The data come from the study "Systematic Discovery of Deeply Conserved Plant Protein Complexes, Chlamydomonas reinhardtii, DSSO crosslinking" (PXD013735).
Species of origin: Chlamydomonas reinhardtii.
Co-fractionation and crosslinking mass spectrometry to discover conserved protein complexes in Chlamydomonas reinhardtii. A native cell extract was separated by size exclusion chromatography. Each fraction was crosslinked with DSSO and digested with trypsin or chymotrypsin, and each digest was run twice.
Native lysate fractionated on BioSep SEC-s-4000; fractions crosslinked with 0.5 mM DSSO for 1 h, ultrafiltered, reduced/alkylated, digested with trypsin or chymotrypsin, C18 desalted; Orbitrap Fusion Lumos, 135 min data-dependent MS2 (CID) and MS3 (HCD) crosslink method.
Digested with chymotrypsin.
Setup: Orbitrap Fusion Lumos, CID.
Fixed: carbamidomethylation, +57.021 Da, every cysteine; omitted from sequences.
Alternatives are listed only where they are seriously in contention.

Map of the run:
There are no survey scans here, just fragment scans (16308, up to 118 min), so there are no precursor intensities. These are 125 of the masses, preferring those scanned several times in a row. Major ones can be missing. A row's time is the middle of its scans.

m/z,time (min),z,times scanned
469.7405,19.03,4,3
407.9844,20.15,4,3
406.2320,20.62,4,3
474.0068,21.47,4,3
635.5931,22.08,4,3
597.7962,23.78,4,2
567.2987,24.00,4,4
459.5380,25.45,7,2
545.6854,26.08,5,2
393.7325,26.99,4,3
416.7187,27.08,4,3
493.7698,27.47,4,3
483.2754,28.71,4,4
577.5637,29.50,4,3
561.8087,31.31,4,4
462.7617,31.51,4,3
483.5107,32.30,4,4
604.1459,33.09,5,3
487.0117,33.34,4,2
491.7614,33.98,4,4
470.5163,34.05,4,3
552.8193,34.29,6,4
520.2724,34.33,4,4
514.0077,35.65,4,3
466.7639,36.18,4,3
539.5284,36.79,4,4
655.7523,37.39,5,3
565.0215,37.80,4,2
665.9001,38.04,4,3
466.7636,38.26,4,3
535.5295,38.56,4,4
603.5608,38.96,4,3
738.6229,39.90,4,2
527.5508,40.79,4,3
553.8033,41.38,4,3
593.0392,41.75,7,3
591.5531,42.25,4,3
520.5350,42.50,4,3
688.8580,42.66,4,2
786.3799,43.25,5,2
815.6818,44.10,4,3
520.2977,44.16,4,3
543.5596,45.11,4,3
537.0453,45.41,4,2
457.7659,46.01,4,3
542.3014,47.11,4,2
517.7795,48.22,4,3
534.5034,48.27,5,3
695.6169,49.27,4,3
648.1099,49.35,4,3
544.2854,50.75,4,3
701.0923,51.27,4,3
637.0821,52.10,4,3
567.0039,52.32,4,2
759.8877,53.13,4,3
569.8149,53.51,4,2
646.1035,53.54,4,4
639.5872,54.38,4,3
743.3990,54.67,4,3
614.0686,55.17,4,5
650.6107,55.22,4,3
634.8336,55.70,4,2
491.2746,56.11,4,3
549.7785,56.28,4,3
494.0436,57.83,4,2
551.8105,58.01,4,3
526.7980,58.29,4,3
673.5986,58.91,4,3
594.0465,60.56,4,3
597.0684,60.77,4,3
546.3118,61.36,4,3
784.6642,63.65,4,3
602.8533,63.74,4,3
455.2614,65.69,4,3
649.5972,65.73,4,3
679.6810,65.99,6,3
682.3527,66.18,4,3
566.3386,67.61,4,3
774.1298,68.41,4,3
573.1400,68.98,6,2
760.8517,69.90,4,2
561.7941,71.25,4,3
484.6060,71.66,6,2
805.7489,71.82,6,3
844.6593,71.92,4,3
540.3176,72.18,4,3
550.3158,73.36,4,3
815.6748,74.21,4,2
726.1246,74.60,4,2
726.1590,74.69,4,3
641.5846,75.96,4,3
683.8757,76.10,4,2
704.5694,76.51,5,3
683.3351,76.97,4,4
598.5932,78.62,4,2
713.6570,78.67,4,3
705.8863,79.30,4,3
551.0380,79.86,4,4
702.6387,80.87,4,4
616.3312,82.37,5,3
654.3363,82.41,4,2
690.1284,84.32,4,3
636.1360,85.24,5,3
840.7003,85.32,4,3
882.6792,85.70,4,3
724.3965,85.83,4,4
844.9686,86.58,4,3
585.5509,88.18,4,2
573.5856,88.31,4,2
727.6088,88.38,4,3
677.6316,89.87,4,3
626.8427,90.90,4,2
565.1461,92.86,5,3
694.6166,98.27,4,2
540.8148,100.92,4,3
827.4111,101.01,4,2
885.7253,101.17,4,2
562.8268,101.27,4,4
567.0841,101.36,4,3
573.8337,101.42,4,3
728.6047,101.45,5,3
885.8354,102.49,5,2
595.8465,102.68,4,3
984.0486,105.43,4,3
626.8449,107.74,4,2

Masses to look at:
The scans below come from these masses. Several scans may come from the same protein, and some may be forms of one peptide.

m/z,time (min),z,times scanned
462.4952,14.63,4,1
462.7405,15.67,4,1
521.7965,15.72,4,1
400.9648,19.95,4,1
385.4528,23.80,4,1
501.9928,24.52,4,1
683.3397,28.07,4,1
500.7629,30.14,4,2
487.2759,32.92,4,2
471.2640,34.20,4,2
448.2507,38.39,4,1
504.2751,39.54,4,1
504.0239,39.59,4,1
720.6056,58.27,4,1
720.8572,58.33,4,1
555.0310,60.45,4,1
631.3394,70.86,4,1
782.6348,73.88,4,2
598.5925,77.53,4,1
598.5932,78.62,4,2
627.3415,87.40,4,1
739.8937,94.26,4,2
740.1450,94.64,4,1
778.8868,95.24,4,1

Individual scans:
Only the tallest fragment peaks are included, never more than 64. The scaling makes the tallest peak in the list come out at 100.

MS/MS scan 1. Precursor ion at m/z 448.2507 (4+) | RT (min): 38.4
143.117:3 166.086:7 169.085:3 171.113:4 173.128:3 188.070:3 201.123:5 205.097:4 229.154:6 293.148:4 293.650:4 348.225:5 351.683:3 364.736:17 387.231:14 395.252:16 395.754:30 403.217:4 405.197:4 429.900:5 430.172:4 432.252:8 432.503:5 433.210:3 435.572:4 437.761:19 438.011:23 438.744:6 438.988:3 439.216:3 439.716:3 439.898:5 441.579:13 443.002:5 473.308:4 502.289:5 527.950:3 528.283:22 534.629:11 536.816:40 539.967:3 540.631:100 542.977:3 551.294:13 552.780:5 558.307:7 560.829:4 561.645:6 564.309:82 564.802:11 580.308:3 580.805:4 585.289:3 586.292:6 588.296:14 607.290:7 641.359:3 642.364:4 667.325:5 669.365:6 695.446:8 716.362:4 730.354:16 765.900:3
Peptide call: VADLSRM[Oxidation]KTAIDNVKL - 75%
Ion assignments:
540.631,y14 3+
564.309,y15 3+
432.252,p-CH4SO 4+
432.503,p-CH4SO 4+ M+1
439.898,b12 3+
502.289,y13 3+
171.113,b2
716.362,b13 2+
473.308,y4
765.900,b14 2+
143.117,a2

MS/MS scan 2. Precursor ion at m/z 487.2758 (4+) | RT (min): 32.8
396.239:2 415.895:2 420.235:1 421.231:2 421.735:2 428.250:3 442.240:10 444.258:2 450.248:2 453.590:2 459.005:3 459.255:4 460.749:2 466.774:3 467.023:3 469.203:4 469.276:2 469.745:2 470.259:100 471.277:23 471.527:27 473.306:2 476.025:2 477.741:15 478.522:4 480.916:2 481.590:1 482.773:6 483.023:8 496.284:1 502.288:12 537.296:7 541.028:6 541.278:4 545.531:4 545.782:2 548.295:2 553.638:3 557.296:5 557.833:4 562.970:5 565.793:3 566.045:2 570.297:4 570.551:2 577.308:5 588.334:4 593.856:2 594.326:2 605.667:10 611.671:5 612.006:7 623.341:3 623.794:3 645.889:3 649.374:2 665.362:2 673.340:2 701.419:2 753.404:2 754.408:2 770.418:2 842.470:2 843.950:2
Peptide call: RVADLSRM[Oxidation]KTAIDNVKL - 90%
Ion assignments:
471.527,p-CH4SO 4+ M+1
471.277,p-CH4SO 4+
502.288,y13 3+
442.240,b4
605.667,b16 3+
483.023,p-NH3 4+
537.296,b9 2+
482.773,p-H2O 4+
562.970,b15 3+
588.334,y5
623.341,b11 2+
428.250,y8-H2O 2+
843.950,b15 2+
453.590,b12 3+
473.306,y4
701.419,y6
415.895,b11 3+

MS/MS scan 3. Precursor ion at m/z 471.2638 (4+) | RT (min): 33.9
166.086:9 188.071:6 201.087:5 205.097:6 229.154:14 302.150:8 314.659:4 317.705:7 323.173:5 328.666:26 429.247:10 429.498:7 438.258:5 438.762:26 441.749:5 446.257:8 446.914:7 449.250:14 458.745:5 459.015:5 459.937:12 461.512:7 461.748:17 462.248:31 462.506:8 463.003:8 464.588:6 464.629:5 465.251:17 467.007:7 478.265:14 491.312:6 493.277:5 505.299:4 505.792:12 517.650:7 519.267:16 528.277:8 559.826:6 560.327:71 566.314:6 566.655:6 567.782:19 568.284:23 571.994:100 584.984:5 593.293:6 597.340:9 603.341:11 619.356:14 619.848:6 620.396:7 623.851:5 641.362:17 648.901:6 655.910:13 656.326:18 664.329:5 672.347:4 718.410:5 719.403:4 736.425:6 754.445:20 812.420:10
Peptide call: KKCIDNLLPKNKQPW - 90%
Ion assignments:
449.250,y7 2+
619.356,y10 2+
505.792,y8 2+
597.340,b10-NH3 2+
302.150,y2
467.007,p-NH3 4+
205.097,y1
718.410,b12-NH3 2+
493.277,b8 2+
323.173,b5 2+
314.659,b5-NH3 2+
672.347,y5

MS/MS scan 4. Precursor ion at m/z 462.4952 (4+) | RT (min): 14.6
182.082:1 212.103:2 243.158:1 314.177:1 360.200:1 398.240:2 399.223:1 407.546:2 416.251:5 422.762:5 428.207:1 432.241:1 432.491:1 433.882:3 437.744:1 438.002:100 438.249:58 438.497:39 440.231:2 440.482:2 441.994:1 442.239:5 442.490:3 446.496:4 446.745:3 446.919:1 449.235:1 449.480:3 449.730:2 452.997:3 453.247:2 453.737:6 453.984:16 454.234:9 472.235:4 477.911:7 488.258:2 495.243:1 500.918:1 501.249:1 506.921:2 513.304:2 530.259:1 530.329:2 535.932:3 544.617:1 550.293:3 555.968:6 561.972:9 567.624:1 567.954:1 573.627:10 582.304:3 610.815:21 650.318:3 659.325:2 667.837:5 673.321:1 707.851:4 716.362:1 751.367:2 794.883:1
Peptide call: KLSSPNGGM[Oxidation]DKKRLHY - 99%
Ion assignments:
610.815,y10 2+
573.627,y15 3+
477.911,y12 3+
555.968,b15 3+
667.837,y11 2+
416.251,b4
422.762,y6 2+
707.851,y12-NH3 2+
446.496,p-CH4SO 4+
582.304,y9 2+
535.932,y14 3+
446.745,p-CH4SO 4+ M+1
513.304,b5
407.546,y10 3+
751.367,y13-NH3 2+
398.240,b4-H2O
659.325,y11-NH3 2+
506.921,y13 3+
399.223,b4-NH3
794.883,y14-NH3 2+
314.177,b6 2+
716.362,y12 2+
182.082,y1

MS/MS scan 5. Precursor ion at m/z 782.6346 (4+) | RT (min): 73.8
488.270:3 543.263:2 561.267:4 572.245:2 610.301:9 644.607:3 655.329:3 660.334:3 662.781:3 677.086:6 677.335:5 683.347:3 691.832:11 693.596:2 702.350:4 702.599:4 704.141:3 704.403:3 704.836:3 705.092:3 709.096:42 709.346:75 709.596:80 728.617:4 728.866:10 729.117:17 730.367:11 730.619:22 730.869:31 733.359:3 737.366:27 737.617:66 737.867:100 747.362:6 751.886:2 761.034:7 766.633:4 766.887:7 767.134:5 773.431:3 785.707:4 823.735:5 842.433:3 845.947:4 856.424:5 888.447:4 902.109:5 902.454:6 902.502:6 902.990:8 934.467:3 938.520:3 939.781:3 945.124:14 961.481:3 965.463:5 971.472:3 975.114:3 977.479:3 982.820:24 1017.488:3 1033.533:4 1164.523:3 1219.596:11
Peptide call: TDNRIIEENLGKHGLICM[Oxidation]EDLVHEIY - 99%
Ion assignments:
982.820,b25 3+
729.117,y24 4+ M+2
945.124,b24 3+
728.866,y24 4+ M+1
766.887,p-CH4SO 4+ M+1
747.362,b19 3+
902.109,b23 3+
856.424,b22 3+
767.134,p-CH4SO 4+ M+2
965.463,y16 2+
561.267,y4
766.633,p-CH4SO 4+
728.617,y24 4+
785.707,b20 3+
845.947,b15 2+
888.447,y7
1017.488,y8
971.472,b8
842.433,b7
1164.523,y9
662.781,y10 2+
660.334,y5
543.263,b9 2+
751.886,b13-H2O 2+

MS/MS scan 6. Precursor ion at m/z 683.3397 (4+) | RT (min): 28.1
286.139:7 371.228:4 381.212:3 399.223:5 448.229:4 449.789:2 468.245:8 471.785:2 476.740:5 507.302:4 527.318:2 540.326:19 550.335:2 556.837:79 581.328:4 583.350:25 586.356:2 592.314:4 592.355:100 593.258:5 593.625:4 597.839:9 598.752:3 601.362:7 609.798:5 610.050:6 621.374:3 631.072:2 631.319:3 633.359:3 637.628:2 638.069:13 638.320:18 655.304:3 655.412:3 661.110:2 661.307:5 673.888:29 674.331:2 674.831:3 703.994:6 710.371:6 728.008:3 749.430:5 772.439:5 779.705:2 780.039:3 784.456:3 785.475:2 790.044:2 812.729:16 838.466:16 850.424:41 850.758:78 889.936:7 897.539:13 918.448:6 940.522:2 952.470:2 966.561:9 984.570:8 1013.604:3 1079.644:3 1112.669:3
Peptide call: PKAAPTEEAGPSGRTEDDTAQARVIY - 90%
Ion assignments:
850.758,b25 3+ M+1
850.424,b25 3+
812.729,b24 3+
889.936,y16 2+
918.448,y17 2+
703.994,b21 3+
749.430,y6
661.307,b20 3+
476.740,b10 2+
448.229,b9 2+
593.625,y16 3+
621.374,y5
780.039,b23 3+ M+1
637.628,b19 3+
952.470,b10
550.335,y4
779.705,b23 3+

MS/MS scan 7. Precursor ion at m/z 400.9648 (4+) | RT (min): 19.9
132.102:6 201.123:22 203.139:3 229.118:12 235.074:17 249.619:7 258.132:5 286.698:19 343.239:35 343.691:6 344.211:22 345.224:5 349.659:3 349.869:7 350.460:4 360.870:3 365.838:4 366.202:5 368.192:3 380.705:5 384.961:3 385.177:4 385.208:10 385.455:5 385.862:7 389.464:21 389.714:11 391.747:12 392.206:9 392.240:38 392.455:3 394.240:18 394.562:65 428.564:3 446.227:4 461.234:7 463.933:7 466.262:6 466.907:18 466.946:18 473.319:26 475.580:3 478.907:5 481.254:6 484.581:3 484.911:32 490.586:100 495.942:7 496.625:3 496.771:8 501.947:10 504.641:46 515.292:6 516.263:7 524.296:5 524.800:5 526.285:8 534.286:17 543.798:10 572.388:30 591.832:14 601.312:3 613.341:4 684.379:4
Peptide call: no peptide assigned

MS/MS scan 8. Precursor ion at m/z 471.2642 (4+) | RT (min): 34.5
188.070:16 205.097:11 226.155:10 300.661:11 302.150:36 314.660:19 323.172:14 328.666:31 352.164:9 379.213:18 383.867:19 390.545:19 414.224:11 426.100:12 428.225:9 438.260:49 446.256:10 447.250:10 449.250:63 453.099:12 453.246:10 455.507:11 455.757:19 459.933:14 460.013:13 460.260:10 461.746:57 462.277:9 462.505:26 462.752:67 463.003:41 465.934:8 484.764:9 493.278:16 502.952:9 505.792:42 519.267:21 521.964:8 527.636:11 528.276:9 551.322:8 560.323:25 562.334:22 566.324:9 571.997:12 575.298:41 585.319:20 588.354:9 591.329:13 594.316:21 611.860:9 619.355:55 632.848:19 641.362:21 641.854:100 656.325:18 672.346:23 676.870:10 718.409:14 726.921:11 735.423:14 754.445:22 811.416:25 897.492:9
Same precursor as scan 3. Shared peaks include that scan's b5 2+, b8 2+, y1, y2, y5, y7 2+, y8 2+ and y10 2+.
Peptide call: KKCIDNLLPKNKQPW - 99%
Ion assignments:
449.250,y7 2+
619.355,y10 2+
505.792,y8 2+
302.150,y2
672.346,y5
562.334,y9 2+
585.319,y14 3+
314.660,b5-NH3 2+
493.278,b8 2+
718.409,b12-NH3 2+
323.172,b5 2+
527.636,b13 3+
205.097,y1
726.921,b12 2+
676.870,y11 2+
428.225,b7-NH3 2+
897.492,y7
484.764,b8-NH3 2+

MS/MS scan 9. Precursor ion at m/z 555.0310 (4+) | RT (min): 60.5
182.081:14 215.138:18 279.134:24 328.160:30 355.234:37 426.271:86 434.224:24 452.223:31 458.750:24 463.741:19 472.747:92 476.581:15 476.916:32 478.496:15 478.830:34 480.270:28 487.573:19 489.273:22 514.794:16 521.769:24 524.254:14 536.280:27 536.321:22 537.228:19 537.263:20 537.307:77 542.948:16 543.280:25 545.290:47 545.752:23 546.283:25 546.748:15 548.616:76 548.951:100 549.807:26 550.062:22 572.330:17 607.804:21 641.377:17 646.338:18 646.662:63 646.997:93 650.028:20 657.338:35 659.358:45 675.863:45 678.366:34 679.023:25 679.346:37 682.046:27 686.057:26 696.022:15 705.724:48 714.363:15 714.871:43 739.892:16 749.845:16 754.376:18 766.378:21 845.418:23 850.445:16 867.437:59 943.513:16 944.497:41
Peptide call: KLRQELDDESVM[Oxidation]NLHIPY selected as M+1 - 65%
Ion assignments:
646.997,b16 3+ M+1
646.662,b16 3+
657.338,b11 2+
452.223,y7 2+
279.134,y2
607.804,b10 2+
487.573,b12 3+
182.081,y1

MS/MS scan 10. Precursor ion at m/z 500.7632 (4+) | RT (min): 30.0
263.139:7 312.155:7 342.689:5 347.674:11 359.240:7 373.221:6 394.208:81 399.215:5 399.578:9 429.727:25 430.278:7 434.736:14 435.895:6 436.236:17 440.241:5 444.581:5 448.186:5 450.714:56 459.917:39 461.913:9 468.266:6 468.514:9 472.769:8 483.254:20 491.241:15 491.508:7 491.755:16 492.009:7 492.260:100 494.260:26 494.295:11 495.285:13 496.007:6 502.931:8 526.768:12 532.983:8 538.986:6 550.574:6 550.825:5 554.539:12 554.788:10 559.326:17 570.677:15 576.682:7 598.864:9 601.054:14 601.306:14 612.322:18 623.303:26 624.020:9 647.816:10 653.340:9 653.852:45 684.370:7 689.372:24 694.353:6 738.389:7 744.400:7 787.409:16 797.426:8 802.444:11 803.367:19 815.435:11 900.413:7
Peptide call: VLPKPIKGGDGDEAEAKEF - 60%
Ion assignments:
653.852,b13 2+
459.917,b14 3+
494.260,y4
623.303,y5
689.372,b14 2+
612.322,b18 3+
436.236,b13 3+
347.674,y6 2+
502.931,b15 3+
312.155,y5 2+

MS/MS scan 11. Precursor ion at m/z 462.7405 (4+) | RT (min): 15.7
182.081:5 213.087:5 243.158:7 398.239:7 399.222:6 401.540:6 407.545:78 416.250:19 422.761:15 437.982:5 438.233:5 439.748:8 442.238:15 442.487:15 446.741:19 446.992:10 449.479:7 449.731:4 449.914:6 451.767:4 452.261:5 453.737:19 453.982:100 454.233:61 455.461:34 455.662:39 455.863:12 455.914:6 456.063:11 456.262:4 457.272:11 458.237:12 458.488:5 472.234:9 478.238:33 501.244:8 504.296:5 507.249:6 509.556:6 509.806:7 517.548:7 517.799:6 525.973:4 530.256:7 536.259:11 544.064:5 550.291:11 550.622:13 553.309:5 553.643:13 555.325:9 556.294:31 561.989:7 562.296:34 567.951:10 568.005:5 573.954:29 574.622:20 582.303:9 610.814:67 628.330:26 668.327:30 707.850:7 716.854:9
Against scan 4, this peptide measures about 0.98 Da heavier. Recurring here: scan 4's b4, y1, y6 2+, y9 2+, y10 2+ and y10 3+. Shifted by that mass, divided by the ion's charge: scan 4's b15 3+ to 556.294, y11 2+ to 668.327, y12 2+ to 716.854, y12 3+ to 478.238, y13 3+ to 507.249.
Peptide call: KLSSPN[Deamidated]GGM[Oxidation]DKKRLHY - 98%
Ion assignments:
407.545,y10 3+
610.814,y10 2+
478.238,y12 3+
556.294,b15 3+
668.327,y11 2+
573.954,y15 3+
628.330,b6
446.741,p-CH4SO 4+
416.250,b4
422.761,y6 2+
458.237,p-H2O 4+
536.259,y14 3+
446.992,p-CH4SO 4+ M+1
582.303,y9 2+
716.854,y12 2+
398.239,b4-H2O
707.850,y12-H2O 2+
507.249,y13 3+
399.222,b4-NH3
182.081,y1
458.488,p-NH3 4+
213.087,internal-PN[Deamidated]

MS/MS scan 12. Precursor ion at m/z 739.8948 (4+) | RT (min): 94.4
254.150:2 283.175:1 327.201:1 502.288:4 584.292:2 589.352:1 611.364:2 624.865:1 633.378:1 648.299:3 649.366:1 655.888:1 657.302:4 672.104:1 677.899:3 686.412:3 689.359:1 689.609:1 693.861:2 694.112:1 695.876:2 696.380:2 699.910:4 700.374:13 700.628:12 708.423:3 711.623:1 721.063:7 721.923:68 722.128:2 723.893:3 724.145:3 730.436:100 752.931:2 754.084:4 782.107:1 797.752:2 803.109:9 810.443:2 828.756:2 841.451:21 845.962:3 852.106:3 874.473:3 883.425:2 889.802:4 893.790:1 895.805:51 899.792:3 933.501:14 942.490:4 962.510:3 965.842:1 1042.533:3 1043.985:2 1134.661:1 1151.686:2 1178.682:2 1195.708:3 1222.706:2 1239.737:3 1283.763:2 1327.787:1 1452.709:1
Against scan 2, this peptide measures about 1010.48 Da heavier. Recurring here: scan 2's y13 3+. Shifted by that mass, divided by the ion's charge: scan 2's b4 to 1452.709 (b13 here), b9 2+ to 1042.533 (b18 2+ here), b15 3+ to 899.792 (b24 3+ here), b16 3+ to 942.490 (b25 3+ here).
Peptide call: ASIYDFVSQRVADLSRM[Oxidation]KTAIDNVKL - 99%
Ion assignments:
895.805,y23 3+
841.451,y22 3+
933.501,y24 3+
700.374,y24 4+
700.628,y24 4+ M+1
803.109,y21 3+
721.063,y19 3+
942.490,b25 3+
502.288,y13 3+
754.084,y20 3+
899.792,b24 3+
845.962,y15 2+
724.145,p-CH4SO 4+ M+1
1042.533,b18 2+
962.510,y25 3+
723.893,p-CH4SO 4+
752.931,y13 2+
810.443,y14 2+
828.756,b22 3+
584.292,b10 2+
883.425,b8
254.150,b3-H2O
672.104,y23 4+
1452.709,b13
649.366,y17 3+

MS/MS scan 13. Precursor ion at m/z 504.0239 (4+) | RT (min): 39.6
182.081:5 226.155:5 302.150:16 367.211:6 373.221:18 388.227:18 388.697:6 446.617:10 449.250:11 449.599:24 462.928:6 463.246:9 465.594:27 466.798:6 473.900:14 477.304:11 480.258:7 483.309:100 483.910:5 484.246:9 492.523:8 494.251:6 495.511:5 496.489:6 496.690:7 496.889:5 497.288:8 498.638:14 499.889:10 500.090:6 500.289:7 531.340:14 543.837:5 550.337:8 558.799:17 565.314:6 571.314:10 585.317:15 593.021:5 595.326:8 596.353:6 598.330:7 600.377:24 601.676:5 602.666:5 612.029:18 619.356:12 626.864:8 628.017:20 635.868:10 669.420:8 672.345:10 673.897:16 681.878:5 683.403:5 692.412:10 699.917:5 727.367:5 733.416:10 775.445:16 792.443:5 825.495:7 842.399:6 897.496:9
Compared with scan 8, this peptide measures about 131.04 Da heavier. The peaks in common include that scan's y2, y5, y7, y7 2+, y10 2+ and y14 3+. Shifted by that mass, divided by the ion's charge: scan 8's b5 2+ to 388.697 (b6 2+ here), b8 2+ to 558.799 (b9 2+ here), b12 2+ to 792.443 (b13 2+ here), b13 3+ to 571.314 (b14 3+ here).
Peptide call: MKKCIDNLLPKNKQPW - 99%
Ion assignments:
628.017,y15 3+
558.799,b9 2+
302.150,y2
585.317,y14 3+
619.356,y10 2+
449.250,y7 2+
571.314,b14 3+
672.345,y5
733.416,y12 2+
897.496,y7
596.353,internal-PKNKQ
388.697,b6 2+
792.443,b13 2+

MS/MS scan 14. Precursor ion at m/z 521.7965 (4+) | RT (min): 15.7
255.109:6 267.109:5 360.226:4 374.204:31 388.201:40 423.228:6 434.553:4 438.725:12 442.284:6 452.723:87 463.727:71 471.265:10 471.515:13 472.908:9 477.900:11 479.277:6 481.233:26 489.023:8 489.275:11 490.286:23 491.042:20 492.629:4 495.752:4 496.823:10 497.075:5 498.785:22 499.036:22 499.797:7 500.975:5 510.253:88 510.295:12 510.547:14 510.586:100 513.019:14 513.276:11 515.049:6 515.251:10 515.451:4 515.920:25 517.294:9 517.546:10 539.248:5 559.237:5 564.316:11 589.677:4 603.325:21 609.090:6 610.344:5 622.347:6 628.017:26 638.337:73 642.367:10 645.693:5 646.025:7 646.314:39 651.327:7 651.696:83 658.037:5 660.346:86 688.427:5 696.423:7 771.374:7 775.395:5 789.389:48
Peptide call: AKKRKRDDEAAAKRAADAL - 90%
Ion assignments:
651.696,b18 3+
628.017,b17 3+
490.286,b13 3+
564.316,b9 2+
517.546,p-NH3 4+
517.294,p-H2O 4+
499.797,b8 2+
479.277,y10 2+
442.284,b7 2+
589.677,b16 3+

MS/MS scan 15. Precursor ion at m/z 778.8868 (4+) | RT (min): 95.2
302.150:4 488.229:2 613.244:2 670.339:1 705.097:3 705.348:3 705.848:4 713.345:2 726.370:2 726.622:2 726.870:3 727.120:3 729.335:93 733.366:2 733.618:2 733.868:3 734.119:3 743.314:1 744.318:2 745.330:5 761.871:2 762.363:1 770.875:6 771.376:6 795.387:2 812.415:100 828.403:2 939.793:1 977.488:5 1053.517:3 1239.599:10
Peptide call: no peptide assigned

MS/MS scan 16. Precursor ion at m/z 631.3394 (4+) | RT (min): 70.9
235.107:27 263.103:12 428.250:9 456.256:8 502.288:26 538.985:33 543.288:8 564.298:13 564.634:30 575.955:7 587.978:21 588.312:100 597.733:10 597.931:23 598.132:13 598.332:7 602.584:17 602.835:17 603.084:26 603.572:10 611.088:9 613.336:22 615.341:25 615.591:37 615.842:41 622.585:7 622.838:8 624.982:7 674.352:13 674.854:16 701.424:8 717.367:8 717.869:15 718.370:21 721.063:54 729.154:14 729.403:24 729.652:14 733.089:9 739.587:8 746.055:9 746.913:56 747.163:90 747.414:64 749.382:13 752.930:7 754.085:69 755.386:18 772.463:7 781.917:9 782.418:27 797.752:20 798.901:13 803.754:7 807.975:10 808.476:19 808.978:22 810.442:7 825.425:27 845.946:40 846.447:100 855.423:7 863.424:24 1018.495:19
Relative to scan 12, the neutral mass is about 434.22 Da lighter. Shared peaks include scan 12's y13 2+, y13 3+, y14 2+, y19 3+ and y20 3+. Moved by the same mass, divided by the ion's charge: scan 12's b13 to 1018.495 (b9 here), b18 2+ to 825.425 (b14 2+ here), b25 3+ to 797.752 (b21 3+ here).
Peptide call: DFVSQRVADLSRM[Oxidation]KTAIDNVKL - 90%
Ion assignments:
754.085,y20 3+
721.063,y19 3+
615.842,p-CH4SO 4+ M+2
615.591,p-CH4SO 4+ M+1
825.425,b14 2+
235.107,a2
603.084,y21 4+ M+2
502.288,y13 3+
615.341,p-CH4SO 4+
797.752,b21 3+
1018.495,b9
602.835,y21 4+ M+1
602.584,y21 4+
263.103,b2
428.250,y8-H2O 2+
701.424,y6
810.442,y14 2+
772.463,y7
752.930,y13 2+

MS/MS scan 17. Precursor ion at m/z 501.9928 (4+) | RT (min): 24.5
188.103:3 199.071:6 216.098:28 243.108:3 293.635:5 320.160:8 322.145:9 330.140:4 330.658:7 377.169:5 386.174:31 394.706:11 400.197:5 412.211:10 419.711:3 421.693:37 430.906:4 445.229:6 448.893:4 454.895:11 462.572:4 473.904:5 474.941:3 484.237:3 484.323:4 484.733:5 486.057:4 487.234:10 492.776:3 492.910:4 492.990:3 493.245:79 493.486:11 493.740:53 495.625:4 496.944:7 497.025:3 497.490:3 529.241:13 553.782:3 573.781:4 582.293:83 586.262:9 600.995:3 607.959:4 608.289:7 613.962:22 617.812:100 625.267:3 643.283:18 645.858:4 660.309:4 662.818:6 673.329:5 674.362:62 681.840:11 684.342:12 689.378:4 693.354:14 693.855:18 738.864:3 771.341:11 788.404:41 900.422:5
Peptide call: HYVEGGQAGNREDKINAF - 90%
Ion assignments:
617.812,y11 2+
582.293,y10 2+
421.693,b8 2+
386.174,b7 2+
613.962,b17 3+
643.283,b6
529.241,b4
681.840,y12 2+
454.895,y12 3+
771.341,b7
412.211,y11 3+
322.145,b6 2+
586.262,b5
400.197,b3
673.329,y12-NH3 2+
377.169,b7-H2O 2+
293.635,b5 2+
473.904,y13 3+
573.781,y10-NH3 2+
492.910,y14 3+
243.108,internal-GGQ
553.782,y9 2+
625.267,b6-H2O
738.864,y14 2+
497.490,p-H2O 4+

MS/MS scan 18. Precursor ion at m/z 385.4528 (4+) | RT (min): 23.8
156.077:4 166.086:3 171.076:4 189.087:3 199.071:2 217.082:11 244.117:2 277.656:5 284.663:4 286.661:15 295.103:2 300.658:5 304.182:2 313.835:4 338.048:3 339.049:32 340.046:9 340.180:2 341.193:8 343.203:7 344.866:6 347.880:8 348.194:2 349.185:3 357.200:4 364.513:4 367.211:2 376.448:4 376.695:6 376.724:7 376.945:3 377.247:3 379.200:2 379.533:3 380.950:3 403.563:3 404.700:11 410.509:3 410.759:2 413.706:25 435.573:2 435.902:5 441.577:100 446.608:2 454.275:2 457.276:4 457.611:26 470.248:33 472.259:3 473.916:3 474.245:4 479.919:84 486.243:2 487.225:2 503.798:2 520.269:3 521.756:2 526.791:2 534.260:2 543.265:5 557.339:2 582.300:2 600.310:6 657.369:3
Peptide call: TDNRIIEENLGKH - 99%
Ion assignments:
441.577,y11 3+
479.919,y12 3+
470.248,y8 2+
413.706,y7 2+
404.700,y7-H2O 2+
217.082,b2
341.193,y3
600.310,b5
543.265,b9 2+
300.658,b5 2+
156.077,y1
284.663,y5 2+
313.835,y8 3+
357.200,b6 2+
189.087,a2
349.185,y6 2+
380.950,p-H2O 4+
403.563,y10 3+
582.300,b5-H2O
526.791,y9 2+
534.260,b9-H2O 2+
487.225,b4
486.243,b8 2+
348.194,b6-H2O 2+
244.117,b4 2+
454.275,y4
340.180,y6-H2O 2+
199.071,b2-H2O

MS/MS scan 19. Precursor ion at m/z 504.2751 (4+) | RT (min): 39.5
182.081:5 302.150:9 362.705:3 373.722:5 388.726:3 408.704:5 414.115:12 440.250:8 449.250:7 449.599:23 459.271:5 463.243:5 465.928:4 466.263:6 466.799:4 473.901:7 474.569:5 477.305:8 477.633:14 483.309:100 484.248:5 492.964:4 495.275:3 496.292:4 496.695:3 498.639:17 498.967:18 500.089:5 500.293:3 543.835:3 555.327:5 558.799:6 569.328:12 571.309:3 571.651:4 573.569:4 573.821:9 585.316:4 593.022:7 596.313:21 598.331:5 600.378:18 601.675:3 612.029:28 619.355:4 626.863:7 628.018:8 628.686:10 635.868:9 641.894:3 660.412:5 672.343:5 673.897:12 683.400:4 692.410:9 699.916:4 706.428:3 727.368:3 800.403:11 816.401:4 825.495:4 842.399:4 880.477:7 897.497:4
Peptide call: MKKCIDNLLPKNKQPW selected as M+1 - 85%
Ion assignments:
302.150,y2
628.018,y15 3+
880.477,y7-NH3
449.250,y7 2+
558.799,b9 2+
672.343,y5
585.316,y14 3+
619.355,y10 2+
897.497,y7
571.309,b14 3+

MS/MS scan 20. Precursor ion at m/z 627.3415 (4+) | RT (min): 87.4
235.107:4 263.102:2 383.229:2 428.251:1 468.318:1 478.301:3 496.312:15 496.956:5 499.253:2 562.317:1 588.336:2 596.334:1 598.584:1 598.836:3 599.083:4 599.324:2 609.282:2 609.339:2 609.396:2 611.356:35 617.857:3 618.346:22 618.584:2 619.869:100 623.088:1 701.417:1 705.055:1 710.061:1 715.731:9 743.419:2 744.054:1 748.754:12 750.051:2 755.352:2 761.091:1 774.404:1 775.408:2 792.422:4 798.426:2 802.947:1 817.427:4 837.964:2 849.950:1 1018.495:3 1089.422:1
Against scan 16, the neutral mass is about 15.99 Da lighter. Shared peaks include that scan's b2, b9 and y6. Shifted by that mass, divided by the ion's charge: that scan's b14 2+ to 817.427, b21 3+ to 792.422, y13 3+ to 496.956, y19 3+ to 715.731, y20 3+ to 748.754.
Peptide call: DFVSQRVADLSRMKTAIDNVKL - 90%
Ion assignments:
748.754,y20 3+
715.731,y19 3+
496.956,y13 3+
235.107,a2
792.422,b21 3+
817.427,b14 2+
599.083,y21 4+ M+2
598.836,y21 4+ M+1
1018.495,b9
263.102,b2
837.964,y15 2+
588.336,y5
598.584,y21 4+
428.251,y8-H2O 2+
701.417,y6
623.088,p-NH3 4+

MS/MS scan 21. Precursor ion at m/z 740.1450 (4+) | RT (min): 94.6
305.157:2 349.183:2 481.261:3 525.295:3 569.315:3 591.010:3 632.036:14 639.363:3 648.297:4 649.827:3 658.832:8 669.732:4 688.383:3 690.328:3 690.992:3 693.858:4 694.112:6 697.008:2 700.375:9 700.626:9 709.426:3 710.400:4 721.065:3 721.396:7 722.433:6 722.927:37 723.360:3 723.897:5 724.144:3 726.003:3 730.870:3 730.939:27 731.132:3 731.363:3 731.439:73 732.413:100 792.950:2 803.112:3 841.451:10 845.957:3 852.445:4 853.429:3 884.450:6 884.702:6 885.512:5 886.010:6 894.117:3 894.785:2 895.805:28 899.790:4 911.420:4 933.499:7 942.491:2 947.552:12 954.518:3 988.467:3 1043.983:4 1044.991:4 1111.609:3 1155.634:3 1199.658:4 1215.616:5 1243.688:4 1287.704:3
Peptide call: ASIYDFVSQRVADLSRM[Oxidation]KTAIDNVKL selected as M+1 - 40%
Ion assignments:
895.805,y23 3+
841.451,y22 3+
700.375,y24 4+
700.626,y24 4+ M+1
933.499,y24 3+
721.396,y19 3+ M+1
723.897,p-CH4SO 4+
899.790,b24 3+
721.065,y19 3+
803.112,y21 3+
724.144,p-CH4SO 4+ M+1
845.957,y15 2+
1287.704,y11-NH3
942.491,b25 3+

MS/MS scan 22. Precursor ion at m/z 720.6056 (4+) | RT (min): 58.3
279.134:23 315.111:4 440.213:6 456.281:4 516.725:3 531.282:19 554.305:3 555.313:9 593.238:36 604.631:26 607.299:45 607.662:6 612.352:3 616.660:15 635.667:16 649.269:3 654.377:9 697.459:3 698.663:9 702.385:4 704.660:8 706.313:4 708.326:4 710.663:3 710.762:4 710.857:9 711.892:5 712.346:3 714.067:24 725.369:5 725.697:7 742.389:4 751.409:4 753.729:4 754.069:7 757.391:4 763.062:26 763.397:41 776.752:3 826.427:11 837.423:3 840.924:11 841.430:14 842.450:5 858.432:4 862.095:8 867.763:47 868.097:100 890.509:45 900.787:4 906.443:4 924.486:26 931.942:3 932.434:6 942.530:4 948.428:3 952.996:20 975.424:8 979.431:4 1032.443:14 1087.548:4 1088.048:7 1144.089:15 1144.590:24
Peptide call: AANLGARTRAQLPGNCPVGPDGLPGCPY - 90%
Ion assignments:
868.097,b26 3+ M+1
867.763,b26 3+
763.397,b23 3+ M+1
593.238,y5
763.062,b23 3+
924.486,b18 2+
1144.590,b23 2+ M+1
279.134,y2
952.996,b19 2+
635.667,b19 3+
616.660,b18 3+
1144.089,b23 2+
1032.443,y10
826.427,b16 2+
975.424,y9
1088.048,b22 2+ M+1
725.369,b22 3+
315.111,internal-PGC
1087.548,b22 2+
612.352,b12 2+

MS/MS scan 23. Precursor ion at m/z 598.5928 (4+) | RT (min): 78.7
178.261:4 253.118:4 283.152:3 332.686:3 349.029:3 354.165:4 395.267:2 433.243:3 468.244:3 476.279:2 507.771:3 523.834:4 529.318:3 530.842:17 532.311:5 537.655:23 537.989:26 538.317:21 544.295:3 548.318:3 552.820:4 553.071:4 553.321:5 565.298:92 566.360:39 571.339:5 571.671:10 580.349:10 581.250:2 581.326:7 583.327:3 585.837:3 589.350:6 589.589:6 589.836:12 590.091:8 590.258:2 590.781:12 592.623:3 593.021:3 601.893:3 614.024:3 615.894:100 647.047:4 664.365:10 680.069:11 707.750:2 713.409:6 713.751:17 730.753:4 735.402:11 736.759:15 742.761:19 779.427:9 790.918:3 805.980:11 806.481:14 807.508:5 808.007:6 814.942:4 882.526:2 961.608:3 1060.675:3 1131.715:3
Peptide call: IVIRKRDNFVGQSVVQVVTSF - 90%
Ion assignments:
538.317,b14 3+
742.761,b20 3+
713.751,b19 3+
680.069,b18 3+
571.671,b15 3+ M+1
779.427,y7
571.339,b15 3+
647.047,b17 3+
253.118,y2
354.165,y3
614.024,b16 3+
476.279,b12 3+

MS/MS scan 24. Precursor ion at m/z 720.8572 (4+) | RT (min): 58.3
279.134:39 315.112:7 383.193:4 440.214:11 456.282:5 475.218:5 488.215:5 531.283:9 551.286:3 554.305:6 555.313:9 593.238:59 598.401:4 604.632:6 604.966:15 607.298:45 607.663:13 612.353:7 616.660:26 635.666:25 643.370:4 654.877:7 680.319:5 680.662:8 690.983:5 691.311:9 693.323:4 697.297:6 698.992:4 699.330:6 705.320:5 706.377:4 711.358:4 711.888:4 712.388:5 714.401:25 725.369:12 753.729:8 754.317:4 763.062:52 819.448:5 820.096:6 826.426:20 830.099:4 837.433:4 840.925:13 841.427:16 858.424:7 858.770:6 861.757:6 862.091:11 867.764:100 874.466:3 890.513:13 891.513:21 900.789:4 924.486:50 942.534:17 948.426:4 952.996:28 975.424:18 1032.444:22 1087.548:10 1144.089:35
Peptide call: AANLGARTRAQLPGNCPVGPDGLPGCPY selected as M+1 - 90%
Ion assignments:
867.764,b26 3+
593.238,y5
763.062,b23 3+
924.486,b18 2+
279.134,y2
1144.089,b23 2+
952.996,b19 2+
616.660,b18 3+
635.666,b19 3+
1032.444,y10
826.426,b16 2+
975.424,y9
725.369,b22 3+
1087.548,b22 2+
612.353,b12 2+
315.112,internal-PGC
383.193,internal-PDGL
551.286,b16 3+

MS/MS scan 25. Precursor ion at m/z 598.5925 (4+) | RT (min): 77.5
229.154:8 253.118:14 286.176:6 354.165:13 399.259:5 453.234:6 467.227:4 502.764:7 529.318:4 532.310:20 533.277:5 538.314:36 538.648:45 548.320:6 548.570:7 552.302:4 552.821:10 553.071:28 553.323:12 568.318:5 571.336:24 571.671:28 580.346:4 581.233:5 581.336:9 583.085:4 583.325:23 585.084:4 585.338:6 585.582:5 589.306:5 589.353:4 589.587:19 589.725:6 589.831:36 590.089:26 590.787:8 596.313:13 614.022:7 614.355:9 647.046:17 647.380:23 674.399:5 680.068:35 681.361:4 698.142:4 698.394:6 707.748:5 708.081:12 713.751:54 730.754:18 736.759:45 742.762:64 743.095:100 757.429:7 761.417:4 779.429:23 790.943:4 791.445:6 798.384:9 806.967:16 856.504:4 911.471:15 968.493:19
Same precursor as scan 23. Recurring here: that scan's b16 3+, b17 3+, b18 3+, b19 3+, b20 3+, y2, y3 and y7.
Peptide call: IVIRKRDNFVGQSVVQVVTSF - 90%
Ion assignments:
743.095,b20 3+ M+1
742.762,b20 3+
713.751,b19 3+
538.648,b14 3+ M+1
538.314,b14 3+
680.068,b18 3+
571.671,b15 3+ M+1
571.336,b15 3+
779.429,y7
647.380,b17 3+ M+1
647.046,b17 3+
806.967,b14 2+
253.118,y2
354.165,y3
614.355,b16 3+ M+1
614.022,b16 3+
757.429,b13 2+
286.176,internal-SVV
453.234,y4
856.504,b15 2+
761.417,y7-H2O
552.302,y5

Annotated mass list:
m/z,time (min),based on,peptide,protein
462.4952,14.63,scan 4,KLSSPNGGM[Oxidation]DKKRLHY,60S ribosomal protein L7 (A0A2K3D598)
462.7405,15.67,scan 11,KLSSPN[Deamidated]GGM[Oxidation]DKKRLHY,60S ribosomal protein L7 (A0A2K3D598)
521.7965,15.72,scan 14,AKKRKRDDEAAAKRAADAL,60S ribosomal protein L7 (A0A2K3D598)
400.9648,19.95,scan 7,no label,-
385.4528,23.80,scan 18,TDNRIIEENLGKH,60S ribosomal protein L7 (A0A2K3D598)
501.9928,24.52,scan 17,HYVEGGQAGNREDKINAF,60S ribosomal protein L7 (A0A2K3D598)
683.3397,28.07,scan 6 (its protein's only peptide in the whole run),PKAAPTEEAGPSGRTEDDTAQARVIY,Uncharacterized protein (A8J450) (rests on one peptide)
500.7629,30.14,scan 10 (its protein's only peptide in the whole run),VLPKPIKGGDGDEAEAKEF (uncertain),"H/ACA ribonucleoprotein complex subunit 2 (A8JB67), if the peptide is right (rests on one peptide)"
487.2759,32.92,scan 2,RVADLSRM[Oxidation]KTAIDNVKL,FAS1 domain-containing protein (A0A2K3DDA0)
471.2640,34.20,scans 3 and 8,KKCIDNLLPKNKQPW,FAS1 domain-containing protein (A0A2K3DDA0)
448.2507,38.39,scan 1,VADLSRM[Oxidation]KTAIDNVKL (uncertain),"FAS1 domain-containing protein (A0A2K3DDA0), if the peptide is right"
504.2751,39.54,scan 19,MKKCIDNLLPKNKQPW selected as M+1,FAS1 domain-containing protein (A0A2K3DDA0)
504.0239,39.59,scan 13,MKKCIDNLLPKNKQPW,FAS1 domain-containing protein (A0A2K3DDA0)
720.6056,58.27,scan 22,AANLGARTRAQLPGNCPVGPDGLPGCPY,FAS1 domain-containing protein (A0A2K3DDA0)
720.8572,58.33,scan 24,AANLGARTRAQLPGNCPVGPDGLPGCPY selected as M+1,FAS1 domain-containing protein (A0A2K3DDA0)
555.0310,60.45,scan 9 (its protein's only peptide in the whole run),KLRQELDDESVM[Oxidation]NLHIPY selected as M+1 (uncertain),"Calcium uniporter protein C-terminal domain-containing protein (A0A2K3CQU7), if the peptide is right (rests on one peptide)"
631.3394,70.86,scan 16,DFVSQRVADLSRM[Oxidation]KTAIDNVKL,FAS1 domain-containing protein (A0A2K3DDA0)
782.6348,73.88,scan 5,TDNRIIEENLGKHGLICM[Oxidation]EDLVHEIY,60S ribosomal protein L7 (A0A2K3D598)
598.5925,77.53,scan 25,IVIRKRDNFVGQSVVQVVTSF,FAS1 domain-containing protein (A0A2K3DDA0)
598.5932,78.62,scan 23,IVIRKRDNFVGQSVVQVVTSF,FAS1 domain-containing protein (A0A2K3DDA0)
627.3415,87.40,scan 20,DFVSQRVADLSRMKTAIDNVKL,FAS1 domain-containing protein (A0A2K3DDA0)
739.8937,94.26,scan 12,ASIYDFVSQRVADLSRM[Oxidation]KTAIDNVKL,FAS1 domain-containing protein (A0A2K3DDA0)
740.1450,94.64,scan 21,ASIYDFVSQRVADLSRM[Oxidation]KTAIDNVKL selected as M+1 (only a guess),"FAS1 domain-containing protein (A0A2K3DDA0), if the peptide is right"
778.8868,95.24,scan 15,no label,-

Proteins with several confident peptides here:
- Scans 2, 3, 8, 12, 13, 16, 19, 20, 22, 23, 24 and 25: 7 peptides of FAS1 domain-containing protein (CHLRE_09g394200v5, A0A2K3DDA0). These scans cover residues 41-56, 116-143, 324-349 and 490-510 of its 1496 residues. Scans 1 and 21 may belong here too.
- Scans 4, 5, 11, 14, 17 and 18: 5 peptides of 60S ribosomal protein L7 (CHLRE_12g537800v5, A0A2K3D598). These scans cover residues 10-28, 161-186 and 203-234 of its 239 residues.